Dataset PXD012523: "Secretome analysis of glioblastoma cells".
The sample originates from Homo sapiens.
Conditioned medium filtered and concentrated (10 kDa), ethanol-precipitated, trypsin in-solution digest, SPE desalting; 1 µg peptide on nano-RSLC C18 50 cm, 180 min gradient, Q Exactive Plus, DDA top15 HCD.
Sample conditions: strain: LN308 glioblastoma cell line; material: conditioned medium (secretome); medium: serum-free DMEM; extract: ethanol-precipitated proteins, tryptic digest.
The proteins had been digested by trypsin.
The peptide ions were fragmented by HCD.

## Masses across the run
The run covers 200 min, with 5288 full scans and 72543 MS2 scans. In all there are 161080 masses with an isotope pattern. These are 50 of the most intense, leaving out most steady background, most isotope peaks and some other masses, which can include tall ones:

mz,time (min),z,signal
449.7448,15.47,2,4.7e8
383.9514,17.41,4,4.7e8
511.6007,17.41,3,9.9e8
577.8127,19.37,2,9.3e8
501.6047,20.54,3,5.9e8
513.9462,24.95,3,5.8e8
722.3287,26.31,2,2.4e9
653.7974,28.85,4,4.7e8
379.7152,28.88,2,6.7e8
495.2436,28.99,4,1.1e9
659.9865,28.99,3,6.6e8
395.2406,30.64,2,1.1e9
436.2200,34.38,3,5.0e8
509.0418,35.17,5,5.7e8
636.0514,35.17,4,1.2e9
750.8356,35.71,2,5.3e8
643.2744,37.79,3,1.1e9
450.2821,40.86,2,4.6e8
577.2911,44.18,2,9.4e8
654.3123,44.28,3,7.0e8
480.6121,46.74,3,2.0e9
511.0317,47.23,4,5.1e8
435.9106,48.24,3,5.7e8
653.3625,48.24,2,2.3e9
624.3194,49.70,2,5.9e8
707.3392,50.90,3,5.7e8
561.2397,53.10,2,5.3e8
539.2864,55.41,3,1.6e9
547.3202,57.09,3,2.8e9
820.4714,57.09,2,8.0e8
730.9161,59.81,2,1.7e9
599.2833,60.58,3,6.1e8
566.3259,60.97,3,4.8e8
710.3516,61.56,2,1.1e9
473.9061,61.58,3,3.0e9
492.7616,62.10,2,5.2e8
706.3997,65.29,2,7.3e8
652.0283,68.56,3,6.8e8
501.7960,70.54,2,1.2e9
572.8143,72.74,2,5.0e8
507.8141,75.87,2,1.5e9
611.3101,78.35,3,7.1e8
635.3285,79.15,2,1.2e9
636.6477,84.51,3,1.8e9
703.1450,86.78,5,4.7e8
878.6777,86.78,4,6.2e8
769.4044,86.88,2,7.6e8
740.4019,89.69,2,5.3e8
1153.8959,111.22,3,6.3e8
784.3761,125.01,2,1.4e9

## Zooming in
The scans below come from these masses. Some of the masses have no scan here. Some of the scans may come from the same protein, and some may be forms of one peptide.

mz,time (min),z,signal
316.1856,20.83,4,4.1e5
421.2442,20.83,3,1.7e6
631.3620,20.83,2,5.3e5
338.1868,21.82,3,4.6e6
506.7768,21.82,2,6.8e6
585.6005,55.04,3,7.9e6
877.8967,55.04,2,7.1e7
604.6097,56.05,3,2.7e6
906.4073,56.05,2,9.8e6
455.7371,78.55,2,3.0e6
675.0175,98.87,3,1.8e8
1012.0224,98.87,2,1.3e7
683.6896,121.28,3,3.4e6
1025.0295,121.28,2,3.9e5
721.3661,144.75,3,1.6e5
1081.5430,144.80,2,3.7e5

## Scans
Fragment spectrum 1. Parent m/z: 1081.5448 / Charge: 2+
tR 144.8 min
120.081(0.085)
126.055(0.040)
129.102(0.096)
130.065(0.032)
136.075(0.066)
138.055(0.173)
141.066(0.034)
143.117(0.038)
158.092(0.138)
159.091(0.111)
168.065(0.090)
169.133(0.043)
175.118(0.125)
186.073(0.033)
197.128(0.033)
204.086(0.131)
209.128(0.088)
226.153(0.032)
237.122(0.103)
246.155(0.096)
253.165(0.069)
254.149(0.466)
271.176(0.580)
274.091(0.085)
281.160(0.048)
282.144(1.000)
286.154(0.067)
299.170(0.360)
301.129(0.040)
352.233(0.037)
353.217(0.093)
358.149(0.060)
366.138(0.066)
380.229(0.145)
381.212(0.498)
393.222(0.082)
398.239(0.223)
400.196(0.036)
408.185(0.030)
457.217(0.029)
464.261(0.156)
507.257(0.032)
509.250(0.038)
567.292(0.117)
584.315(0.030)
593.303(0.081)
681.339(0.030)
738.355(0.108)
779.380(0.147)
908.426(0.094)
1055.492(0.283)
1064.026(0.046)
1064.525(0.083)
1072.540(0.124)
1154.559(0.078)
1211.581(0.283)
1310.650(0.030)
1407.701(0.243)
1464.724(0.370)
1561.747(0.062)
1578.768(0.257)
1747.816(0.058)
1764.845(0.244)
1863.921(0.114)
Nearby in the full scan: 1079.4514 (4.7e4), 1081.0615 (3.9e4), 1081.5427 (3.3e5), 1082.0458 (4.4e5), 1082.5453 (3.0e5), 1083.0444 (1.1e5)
Proposed sequence: no confident match

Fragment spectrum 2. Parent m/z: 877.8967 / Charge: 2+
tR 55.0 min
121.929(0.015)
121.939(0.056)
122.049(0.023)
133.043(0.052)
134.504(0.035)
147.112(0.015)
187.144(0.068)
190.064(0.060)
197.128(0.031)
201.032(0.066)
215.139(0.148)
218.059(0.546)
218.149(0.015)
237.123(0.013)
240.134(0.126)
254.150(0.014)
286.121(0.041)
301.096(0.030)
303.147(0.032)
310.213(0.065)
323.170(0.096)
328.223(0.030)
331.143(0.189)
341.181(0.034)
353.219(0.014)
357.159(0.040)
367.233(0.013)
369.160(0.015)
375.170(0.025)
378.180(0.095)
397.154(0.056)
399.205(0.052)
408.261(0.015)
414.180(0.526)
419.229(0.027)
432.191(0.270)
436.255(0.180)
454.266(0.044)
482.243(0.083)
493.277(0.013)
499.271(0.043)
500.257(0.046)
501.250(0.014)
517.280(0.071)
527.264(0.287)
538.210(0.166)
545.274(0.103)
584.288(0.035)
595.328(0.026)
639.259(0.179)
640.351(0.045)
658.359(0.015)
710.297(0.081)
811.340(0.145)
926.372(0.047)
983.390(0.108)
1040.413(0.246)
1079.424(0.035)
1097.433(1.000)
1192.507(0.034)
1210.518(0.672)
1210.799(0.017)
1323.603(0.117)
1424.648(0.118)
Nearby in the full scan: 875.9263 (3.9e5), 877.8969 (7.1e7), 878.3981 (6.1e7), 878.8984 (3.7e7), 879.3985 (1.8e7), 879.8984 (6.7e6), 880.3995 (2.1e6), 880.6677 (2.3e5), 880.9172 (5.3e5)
Proposed sequence: GC[Carbamidomethyl]ITIIGGGDTATC[Carbamidomethyl]C[Carbamidomethyl]AK (0.99)
Protein: Phosphoglycerate kinase 1 (PGK1, P00558)
Fragment assignments: y1 +K 147.112 | y2 +A 218.149 | y3 +C[Carbamidomethyl] 378.180 | y4 +C[Carbamidomethyl] 538.210 | y5 +T 639.259 | y6 +A 710.297 | y7 +T 811.340 | y8 +D 926.372 | y9 +G 983.390 | y10 +G 1040.413 | y11 +G 1097.433 | y12 +I 1210.518 | y13 +I 1323.603 | y14 +T 1424.648 | b2 +GC[Carbamidomethyl] 218.059 | b3 +I 331.143 | b4 +T 432.191 | b5 +I 545.274 | b6 +I 658.359 | y11-H2O 1079.424 | y12-H2O 1192.507 | b4-H2O 414.180 | b5-H2O 527.264 | b6-H2O 640.351 | a2 190.064 | a3 303.147 | a5 517.280 | internal IT-CO 187.144 | internal IT-H2O 197.128 | internal IT 215.139 | internal ITI-H2O 310.213 | internal ITI 328.223 | internal C[Carbamidomethyl]IT-H2O 357.159 | internal C[Carbamidomethyl]IT 375.170 | imm(C(cam)) 133.043

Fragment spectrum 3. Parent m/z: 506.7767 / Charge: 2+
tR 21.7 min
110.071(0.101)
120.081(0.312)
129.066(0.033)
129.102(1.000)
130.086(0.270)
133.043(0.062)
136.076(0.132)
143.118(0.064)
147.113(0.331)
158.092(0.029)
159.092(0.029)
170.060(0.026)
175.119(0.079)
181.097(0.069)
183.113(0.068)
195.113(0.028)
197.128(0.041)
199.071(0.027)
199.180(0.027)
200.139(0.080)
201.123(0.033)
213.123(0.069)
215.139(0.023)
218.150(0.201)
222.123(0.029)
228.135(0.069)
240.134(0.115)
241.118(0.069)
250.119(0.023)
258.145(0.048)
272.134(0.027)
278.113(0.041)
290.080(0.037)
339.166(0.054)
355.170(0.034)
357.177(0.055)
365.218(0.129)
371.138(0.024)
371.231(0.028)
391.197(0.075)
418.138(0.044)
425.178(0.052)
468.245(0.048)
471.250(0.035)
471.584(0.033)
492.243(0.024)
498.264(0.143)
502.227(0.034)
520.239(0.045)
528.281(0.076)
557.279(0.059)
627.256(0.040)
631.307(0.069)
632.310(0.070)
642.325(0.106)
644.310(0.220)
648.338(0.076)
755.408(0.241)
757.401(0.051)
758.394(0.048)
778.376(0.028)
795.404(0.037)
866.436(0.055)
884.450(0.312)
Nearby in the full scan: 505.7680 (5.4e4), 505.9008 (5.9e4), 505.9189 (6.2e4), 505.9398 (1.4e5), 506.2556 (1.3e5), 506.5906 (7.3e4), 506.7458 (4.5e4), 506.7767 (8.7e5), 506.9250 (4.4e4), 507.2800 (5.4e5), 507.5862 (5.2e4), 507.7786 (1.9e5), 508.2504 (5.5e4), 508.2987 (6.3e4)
Proposed sequence: KELNYFAK (0.99)
Protein: Phosphoglycerate kinase 1 (PGK1, P00558)
Fragment assignments: y1 +K 147.113 | y2 +A 218.150 | y3 +F 365.218 | y4 +Y 528.281 | y5 +N 642.325 | y6 +L 755.408 | y7 +E 884.450 | b2 +KE 258.145 | b3 +L 371.231 | b5 +NY 648.338 | b6 +F 795.404 | b7 +A 866.436 | y1-H2O 129.102 | y1-NH3 130.086 | y2-H2O 200.139 | y2-NH3 201.123 | b2-H2O 240.134 | b2-NH3 241.118 | b4-NH3 468.245 | b5-NH3 631.307 | b6-NH3 778.376 | precursor-NH3(2+) 498.264 | internal LN 228.135 | internal NY-CO 250.119 | internal NY 278.113 | internal ELN-H2O 339.166 | internal ELN 357.177 | internal LNY 391.197 | internal NYF 425.178 | internal ELNY 520.239 | imm(F) 120.081 | imm(Y) 136.076

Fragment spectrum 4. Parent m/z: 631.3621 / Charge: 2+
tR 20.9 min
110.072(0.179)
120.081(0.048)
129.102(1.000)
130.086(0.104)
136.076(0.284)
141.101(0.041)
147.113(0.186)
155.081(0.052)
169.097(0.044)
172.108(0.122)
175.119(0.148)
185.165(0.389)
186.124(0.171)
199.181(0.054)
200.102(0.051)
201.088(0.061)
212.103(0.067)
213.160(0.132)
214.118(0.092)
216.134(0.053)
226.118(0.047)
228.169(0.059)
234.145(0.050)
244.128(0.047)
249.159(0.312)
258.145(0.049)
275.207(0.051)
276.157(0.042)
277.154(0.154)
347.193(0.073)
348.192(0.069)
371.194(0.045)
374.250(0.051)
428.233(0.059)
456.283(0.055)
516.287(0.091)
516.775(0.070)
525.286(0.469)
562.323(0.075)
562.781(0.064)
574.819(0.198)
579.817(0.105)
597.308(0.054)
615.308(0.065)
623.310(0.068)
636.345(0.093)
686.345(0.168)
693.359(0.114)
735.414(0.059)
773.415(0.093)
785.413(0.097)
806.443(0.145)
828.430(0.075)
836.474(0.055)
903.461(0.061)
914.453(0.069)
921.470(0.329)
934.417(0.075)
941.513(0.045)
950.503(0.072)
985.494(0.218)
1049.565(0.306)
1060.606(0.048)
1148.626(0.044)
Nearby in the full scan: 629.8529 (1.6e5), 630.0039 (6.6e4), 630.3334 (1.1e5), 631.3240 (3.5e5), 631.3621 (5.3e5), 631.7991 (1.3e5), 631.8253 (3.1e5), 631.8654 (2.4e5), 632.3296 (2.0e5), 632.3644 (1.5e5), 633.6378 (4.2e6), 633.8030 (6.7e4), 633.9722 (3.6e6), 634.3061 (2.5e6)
Proposed sequence: IVKDLMSKAEK (0.99)
Protein: Phosphoglycerate kinase 1 (PGK1, P00558)
Fragment assignments: y1 +K 147.113 | y2 +E 276.157 | y3 +A 347.193 | y5 +SK 562.323 | y6 +M 693.359 | y7 +L 806.443 | y8 +D 921.470 | y9 +K 1049.565 | y9(2+) 525.286 | y10 +V 1148.626 | y10(2+) 574.819 | b2 +IV 213.160 | b4 +KD 456.283 | y1-H2O 129.102 | y1-NH3 130.086 | y2-H2O 258.145 | y8-H2O 903.461 | y9-H2O(2+) 516.287 | y9-NH3(2+) 516.775 | a2 185.165

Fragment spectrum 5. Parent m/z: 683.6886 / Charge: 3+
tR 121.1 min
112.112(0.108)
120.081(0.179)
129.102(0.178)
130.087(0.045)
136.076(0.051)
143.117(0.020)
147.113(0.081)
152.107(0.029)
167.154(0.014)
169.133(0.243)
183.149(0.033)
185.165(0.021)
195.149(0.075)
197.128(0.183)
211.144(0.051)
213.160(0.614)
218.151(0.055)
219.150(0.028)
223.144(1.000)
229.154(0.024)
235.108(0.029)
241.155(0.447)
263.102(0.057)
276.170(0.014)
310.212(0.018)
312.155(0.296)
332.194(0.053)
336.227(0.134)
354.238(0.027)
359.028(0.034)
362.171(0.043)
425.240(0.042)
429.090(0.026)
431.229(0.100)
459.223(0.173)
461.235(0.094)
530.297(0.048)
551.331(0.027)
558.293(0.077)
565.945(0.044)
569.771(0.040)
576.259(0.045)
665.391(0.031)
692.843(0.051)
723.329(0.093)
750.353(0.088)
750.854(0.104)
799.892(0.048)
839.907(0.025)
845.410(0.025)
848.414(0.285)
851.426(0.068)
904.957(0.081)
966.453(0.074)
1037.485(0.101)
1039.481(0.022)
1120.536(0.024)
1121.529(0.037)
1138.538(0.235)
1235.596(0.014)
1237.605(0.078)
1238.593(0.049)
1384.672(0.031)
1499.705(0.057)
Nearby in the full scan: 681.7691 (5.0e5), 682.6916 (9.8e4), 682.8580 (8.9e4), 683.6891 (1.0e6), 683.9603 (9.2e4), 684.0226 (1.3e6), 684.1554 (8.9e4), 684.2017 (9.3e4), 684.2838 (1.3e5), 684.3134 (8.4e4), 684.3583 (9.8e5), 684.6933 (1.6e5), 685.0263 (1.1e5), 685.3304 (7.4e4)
Proposed sequence: [Delta:H(2)C(2)]-ITLPVDFVTADKFDENAK (0.85)
Protein: Phosphoglycerate kinase 1 (PGK1, P00558)
Fragment assignments: y1 +K 147.113 | y2 +A 218.151 | y3 +N 332.194 | y4 +E 461.235 | y5 +D 576.259 | y6 +F 723.329 | y6(2+) 362.171 | y7 +K 851.426 | y8 +D 966.453 | y9 +A 1037.485 | y10 +T 1138.538 | y10(2+) 569.771 | y11 +V 1237.605 | y12 +F 1384.672 | y12(2+) 692.843 | y13 +D 1499.705 | y13(2+) 750.353 | y14(2+) +V 799.892 | y15(2+) +P 848.414 | y15(3+) 565.945 | y16(2+) +L 904.957 | b2 +[Delta:H(2)C(2)]-IT 241.155 | b3 +L 354.238 | b6 +PVD 665.391 | y1-H2O 129.102 | y1-NH3 130.087 | y10-H2O 1120.536 | y15-NH3(2+) 839.907 | b2-H2O 223.144 | b3-H2O 336.227 | a1 112.112 | a2 213.160 | internal PV-CO 169.133 | internal LP-CO 183.149 | internal PV 197.128 | internal LP 211.144 | internal DF-CO 235.108 | internal DF 263.102 | internal KF 276.170 | internal LPV 310.212 | internal PVD 312.155 | internal LPVD 425.240 | internal PVDF 459.223 | internal PVDFV 558.293 | imm(F) 120.081 | y13(2+) M+1 750.854

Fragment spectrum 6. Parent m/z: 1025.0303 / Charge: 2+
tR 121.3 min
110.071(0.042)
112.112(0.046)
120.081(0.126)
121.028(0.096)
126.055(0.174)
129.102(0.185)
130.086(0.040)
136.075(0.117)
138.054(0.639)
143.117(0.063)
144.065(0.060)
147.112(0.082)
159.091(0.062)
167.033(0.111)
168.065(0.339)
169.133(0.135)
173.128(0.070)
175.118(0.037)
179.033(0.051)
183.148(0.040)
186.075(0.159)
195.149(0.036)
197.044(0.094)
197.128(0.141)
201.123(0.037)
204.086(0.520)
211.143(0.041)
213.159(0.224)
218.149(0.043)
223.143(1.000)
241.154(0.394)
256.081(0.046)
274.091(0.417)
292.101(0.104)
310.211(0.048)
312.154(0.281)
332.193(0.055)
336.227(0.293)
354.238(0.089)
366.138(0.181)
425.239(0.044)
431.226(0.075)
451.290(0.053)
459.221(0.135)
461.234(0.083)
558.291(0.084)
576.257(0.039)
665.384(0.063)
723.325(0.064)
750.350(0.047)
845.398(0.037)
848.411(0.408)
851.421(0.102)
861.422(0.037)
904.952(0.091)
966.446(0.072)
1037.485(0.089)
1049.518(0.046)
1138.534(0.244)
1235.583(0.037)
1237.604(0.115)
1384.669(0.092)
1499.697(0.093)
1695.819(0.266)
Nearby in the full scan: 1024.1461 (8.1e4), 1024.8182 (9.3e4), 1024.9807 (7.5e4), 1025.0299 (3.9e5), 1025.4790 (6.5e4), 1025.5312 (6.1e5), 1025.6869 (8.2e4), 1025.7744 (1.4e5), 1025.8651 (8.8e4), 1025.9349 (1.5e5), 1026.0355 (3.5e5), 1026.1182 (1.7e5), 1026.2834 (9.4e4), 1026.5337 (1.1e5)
The same neutral mass as scan 5, in a different charge state and at about the same time. The peaks in common include scan 5's y9, y10, y11, y12, y13, y13(2+), y15(2+) and y16(2+).
Proposed sequence: [Delta:H(2)C(2)]-ITLPVDFVTADKFDENAK (0.85)
Protein: Phosphoglycerate kinase 1 (PGK1, P00558)
Fragment assignments: y1 +K 147.112 | y2 +A 218.149 | y3 +N 332.193 | y4 +E 461.234 | y5 +D 576.257 | y6 +F 723.325 | y7 +K 851.421 | y8 +D 966.446 | y9 +A 1037.485 | y10 +T 1138.534 | y11 +V 1237.604 | y12 +F 1384.669 | y13 +D 1499.697 | y13(2+) 750.350 | y15 +PV 1695.819 | y15(2+) 848.411 | y16(2+) +L 904.952 | b2 +[Delta:H(2)C(2)]-IT 241.154 | b3 +L 354.238 | b4 +P 451.290 | b6 +VD 665.384 | y1-H2O 129.102 | y1-NH3 130.086 | y2-NH3 201.123 | b2-H2O 223.143 | b3-H2O 336.227 | a1 112.112 | a2 213.159 | internal PV-CO 169.133 | internal LP-CO 183.148 | internal PV 197.128 | internal LP 211.143 | internal LPV 310.211 | internal PVD 312.154 | internal LPVD 425.239 | internal PVDF 459.221 | internal PVDFV 558.291 | imm(F) 120.081

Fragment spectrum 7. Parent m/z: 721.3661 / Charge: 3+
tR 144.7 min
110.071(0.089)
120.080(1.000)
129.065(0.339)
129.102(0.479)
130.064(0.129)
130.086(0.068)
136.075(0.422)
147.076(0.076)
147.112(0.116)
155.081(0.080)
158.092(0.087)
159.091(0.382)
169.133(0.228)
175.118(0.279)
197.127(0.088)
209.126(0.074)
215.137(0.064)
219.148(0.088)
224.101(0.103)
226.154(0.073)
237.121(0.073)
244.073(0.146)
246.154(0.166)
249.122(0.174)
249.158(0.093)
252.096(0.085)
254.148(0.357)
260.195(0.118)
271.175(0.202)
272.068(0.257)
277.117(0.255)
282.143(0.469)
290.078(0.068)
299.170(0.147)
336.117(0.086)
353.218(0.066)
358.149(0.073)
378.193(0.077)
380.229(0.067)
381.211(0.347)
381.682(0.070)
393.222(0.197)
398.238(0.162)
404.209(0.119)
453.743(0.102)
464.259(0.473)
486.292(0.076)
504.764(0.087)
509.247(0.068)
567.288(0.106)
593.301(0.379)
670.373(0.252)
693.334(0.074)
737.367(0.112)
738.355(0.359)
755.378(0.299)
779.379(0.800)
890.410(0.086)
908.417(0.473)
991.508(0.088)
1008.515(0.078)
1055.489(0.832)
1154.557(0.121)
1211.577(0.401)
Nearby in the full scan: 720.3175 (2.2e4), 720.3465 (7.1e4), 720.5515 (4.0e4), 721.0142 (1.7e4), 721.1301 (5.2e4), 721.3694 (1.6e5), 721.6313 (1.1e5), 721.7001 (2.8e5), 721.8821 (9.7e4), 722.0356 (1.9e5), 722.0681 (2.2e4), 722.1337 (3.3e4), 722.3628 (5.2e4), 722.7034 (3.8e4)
Proposed sequence: no confident match

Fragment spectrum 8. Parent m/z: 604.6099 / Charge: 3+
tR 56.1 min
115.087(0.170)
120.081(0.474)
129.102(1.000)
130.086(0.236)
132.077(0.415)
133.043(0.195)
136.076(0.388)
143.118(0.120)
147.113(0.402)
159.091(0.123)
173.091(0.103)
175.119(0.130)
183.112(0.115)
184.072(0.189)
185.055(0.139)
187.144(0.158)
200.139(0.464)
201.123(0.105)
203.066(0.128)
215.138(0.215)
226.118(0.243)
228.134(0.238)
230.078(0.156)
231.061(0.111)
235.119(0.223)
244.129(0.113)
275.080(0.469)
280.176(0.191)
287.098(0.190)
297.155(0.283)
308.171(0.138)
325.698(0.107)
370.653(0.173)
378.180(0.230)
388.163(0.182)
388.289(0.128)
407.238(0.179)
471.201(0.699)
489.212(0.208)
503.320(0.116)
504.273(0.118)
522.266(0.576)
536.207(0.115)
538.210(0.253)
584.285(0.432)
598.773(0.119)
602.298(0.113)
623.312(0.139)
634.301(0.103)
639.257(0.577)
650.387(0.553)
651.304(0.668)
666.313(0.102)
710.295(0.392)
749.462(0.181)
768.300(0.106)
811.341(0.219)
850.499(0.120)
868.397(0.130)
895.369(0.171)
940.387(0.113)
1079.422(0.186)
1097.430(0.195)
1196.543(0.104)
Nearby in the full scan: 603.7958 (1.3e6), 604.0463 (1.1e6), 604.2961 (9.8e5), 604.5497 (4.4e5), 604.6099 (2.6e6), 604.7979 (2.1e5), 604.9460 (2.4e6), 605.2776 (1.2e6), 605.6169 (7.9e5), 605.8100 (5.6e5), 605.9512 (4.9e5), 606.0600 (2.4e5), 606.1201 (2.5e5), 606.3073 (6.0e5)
Relative to scan 2, the neutral mass is about 57.03 Da heavier. Shared peaks include that scan's y1, y3, y4, y5, y6, y7 and y11. Moved by the same mass: scan 2's b2 to 275.080, b3 to 388.163, b4 to 489.212, b5 to 602.298.
Proposed sequence: [Carbamidomethyl]-GC[Carbamidomethyl]ITIIGGGDTATC[Carbamidomethyl]C[Carbamidomethyl]AK (0.90)
Protein: Phosphoglycerate kinase 1 (PGK1, P00558)
Fragment assignments: y1 +K 147.113 | y3 +C[Carbamidomethyl]A 378.180 | y4 +C[Carbamidomethyl] 538.210 | y5 +T 639.257 | y6 +A 710.295 | y7 +T 811.341 | y11 1097.430 | b2 +[Carbamidomethyl]-GC[Carbamidomethyl] 275.080 | b3 +I 388.163 | b4 +T 489.212 | b5 +I 602.298 | y1-H2O 129.102 | y1-NH3 130.086 | y2-H2O 200.139 | y2-NH3 201.123 | y11-H2O 1079.422 | b4-H2O 471.201 | b5-H2O 584.285 | internal IGG 228.134 | internal GGD 230.078 | internal GGGD 287.098 | imm(C(cam)) 133.043

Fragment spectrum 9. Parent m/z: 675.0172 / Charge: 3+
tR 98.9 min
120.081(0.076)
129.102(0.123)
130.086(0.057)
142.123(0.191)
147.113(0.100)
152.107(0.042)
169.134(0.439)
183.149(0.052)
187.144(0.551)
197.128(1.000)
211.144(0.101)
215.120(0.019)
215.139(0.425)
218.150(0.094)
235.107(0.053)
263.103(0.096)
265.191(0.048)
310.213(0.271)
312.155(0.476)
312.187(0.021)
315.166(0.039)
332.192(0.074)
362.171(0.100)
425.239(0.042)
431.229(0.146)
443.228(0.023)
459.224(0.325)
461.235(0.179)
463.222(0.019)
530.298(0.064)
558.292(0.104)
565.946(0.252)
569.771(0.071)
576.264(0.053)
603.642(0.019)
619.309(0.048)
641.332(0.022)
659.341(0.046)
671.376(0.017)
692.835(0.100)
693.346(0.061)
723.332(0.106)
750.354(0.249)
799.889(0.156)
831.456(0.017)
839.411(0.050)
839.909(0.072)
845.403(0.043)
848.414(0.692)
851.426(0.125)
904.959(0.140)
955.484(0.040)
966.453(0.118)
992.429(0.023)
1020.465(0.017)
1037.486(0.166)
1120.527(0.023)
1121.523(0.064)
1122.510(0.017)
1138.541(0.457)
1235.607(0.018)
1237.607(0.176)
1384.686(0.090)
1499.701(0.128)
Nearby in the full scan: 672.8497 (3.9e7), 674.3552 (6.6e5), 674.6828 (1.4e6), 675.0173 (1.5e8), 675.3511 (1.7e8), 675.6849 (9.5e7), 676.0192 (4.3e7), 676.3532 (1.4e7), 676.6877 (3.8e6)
Against scan 5, this peptide measures about 26.01 Da lighter. The peaks in common include that scan's y12, y12(2+), y13, y13(2+), y14(2+), y15(2+), y15(3+) and y16(2+). Shifted by that mass: that scan's b2 to 215.139.
Proposed sequence: ITLPVDFVTADKFDENAK (0.99)
Protein: Phosphoglycerate kinase 1 (PGK1, P00558)
Fragment assignments: y1 +K 147.113 | y2 +A 218.150 | y3 +N 332.192 | y4 +E 461.235 | y5 +D 576.264 | y6 +F 723.332 | y6(2+) 362.171 | y7 +K 851.426 | y8 +D 966.453 | y9 +A 1037.486 | y10 +T 1138.541 | y10(2+) 569.771 | y11 +V 1237.607 | y11(2+) 619.309 | y12 +F 1384.686 | y12(2+) 692.835 | y13 +D 1499.701 | y13(2+) 750.354 | y14(2+) +V 799.889 | y15(2+) +P 848.414 | y15(3+) 565.946 | y16(2+) +L 904.959 | y16(3+) 603.642 | y17(2+) +T 955.484 | b2 +IT 215.139 | y1-H2O 129.102 | y1-NH3 130.086 | y3-NH3 315.166 | y4-H2O 443.228 | y9-NH3 1020.465 | y10-H2O 1120.527 | y10-NH3 1121.523 | y15-H2O(2+) 839.411 | y15-NH3(2+) 839.909 | b2-H2O 197.128 | b3-H2O 310.213 | a2 187.144 | internal LP-CO 183.149 | internal LP 211.144 | internal DF-CO 235.107 | internal DF 263.103 | internal PVD 312.155 | internal LPVD 425.239 | internal PVDF 459.224 | internal DFVT 463.222 | internal PVDFV 558.292 | internal PVDFVT 659.341 | imm(F) 120.081

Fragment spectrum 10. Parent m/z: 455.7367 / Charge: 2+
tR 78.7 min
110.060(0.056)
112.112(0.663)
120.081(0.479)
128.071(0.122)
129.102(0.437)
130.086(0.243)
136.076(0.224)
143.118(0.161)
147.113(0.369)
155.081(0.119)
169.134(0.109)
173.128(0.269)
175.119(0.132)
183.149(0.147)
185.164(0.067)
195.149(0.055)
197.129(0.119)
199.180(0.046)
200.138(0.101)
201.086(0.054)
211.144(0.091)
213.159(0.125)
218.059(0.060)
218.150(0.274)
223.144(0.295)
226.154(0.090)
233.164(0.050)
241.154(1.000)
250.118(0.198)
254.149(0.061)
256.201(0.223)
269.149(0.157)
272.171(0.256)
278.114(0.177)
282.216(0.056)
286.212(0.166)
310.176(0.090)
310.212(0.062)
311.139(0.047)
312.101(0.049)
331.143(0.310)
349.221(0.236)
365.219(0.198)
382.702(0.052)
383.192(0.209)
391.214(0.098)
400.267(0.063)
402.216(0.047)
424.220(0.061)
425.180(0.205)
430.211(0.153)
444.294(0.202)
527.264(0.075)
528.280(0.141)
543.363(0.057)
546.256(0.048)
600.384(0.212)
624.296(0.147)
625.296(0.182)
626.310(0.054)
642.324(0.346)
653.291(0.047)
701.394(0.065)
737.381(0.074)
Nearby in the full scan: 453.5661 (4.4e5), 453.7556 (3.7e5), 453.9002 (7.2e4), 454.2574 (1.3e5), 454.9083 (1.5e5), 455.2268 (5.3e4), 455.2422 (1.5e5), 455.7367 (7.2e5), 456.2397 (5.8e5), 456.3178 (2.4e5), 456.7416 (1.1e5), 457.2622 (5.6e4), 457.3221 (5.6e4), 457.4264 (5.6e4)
Relative to scan 3, the neutral mass is about 102.08 Da lighter. Recurring here: scan 3's y1, y2, y3, y4 and y5. Shifted by that mass: scan 3's b3 to 269.149 (b2 here), b5 to 546.256 (b4 here).
Proposed sequence: [Delta:H(2)C(2)]-ELNYFAK (0.90)
Protein: Phosphoglycerate kinase 1 (PGK1, P00558)
Fragment assignments: y1 +K 147.113 | y2 +A 218.150 | y3 +F 365.219 | y4 +Y 528.280 | y5 +N 642.324 | b2 +[Delta:H(2)C(2)]-EL 269.149 | b3 +N 383.192 | b4 +Y 546.256 | y1-H2O 129.102 | y1-NH3 130.086 | y2-H2O 200.138 | y5-NH3 625.296 | a1 128.071 | a2 241.154 | internal NYF 425.180 | imm(F) 120.081 | imm(Y) 136.076

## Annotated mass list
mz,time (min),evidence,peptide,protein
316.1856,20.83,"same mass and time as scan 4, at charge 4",IVKDLMSKAEK,PGK1
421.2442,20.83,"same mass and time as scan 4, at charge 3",IVKDLMSKAEK,PGK1
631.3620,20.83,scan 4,IVKDLMSKAEK,PGK1
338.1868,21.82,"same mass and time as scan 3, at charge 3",KELNYFAK,PGK1
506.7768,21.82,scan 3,KELNYFAK,PGK1
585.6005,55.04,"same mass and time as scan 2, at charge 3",GC[Carbamidomethyl]ITIIGGGDTATC[Carbamidomethyl]C[Carbamidomethyl]AK,PGK1
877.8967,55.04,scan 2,GC[Carbamidomethyl]ITIIGGGDTATC[Carbamidomethyl]C[Carbamidomethyl]AK,PGK1
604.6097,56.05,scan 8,[Carbamidomethyl]-GC[Carbamidomethyl]ITIIGGGDTATC[Carbamidomethyl]C[Carbamidomethyl]AK,PGK1
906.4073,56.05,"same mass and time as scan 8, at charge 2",[Carbamidomethyl]-GC[Carbamidomethyl]ITIIGGGDTATC[Carbamidomethyl]C[Carbamidomethyl]AK,PGK1
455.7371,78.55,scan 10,[Delta:H(2)C(2)]-ELNYFAK,PGK1
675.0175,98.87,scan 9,ITLPVDFVTADKFDENAK,PGK1
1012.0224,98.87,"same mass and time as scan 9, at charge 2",ITLPVDFVTADKFDENAK,PGK1
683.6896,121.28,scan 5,[Delta:H(2)C(2)]-ITLPVDFVTADKFDENAK,PGK1
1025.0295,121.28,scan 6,[Delta:H(2)C(2)]-ITLPVDFVTADKFDENAK,PGK1
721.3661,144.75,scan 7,unknown,-
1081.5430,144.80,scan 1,unknown,-

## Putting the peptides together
- Scans 2, 3, 4, 5, 6, 8, 9 and 10: 5 peptides of Phosphoglycerate kinase 1 (PGK1, P00558). These scans cover residues 192-199, 265-275, 280-297 and 366-382 of its 417 residues.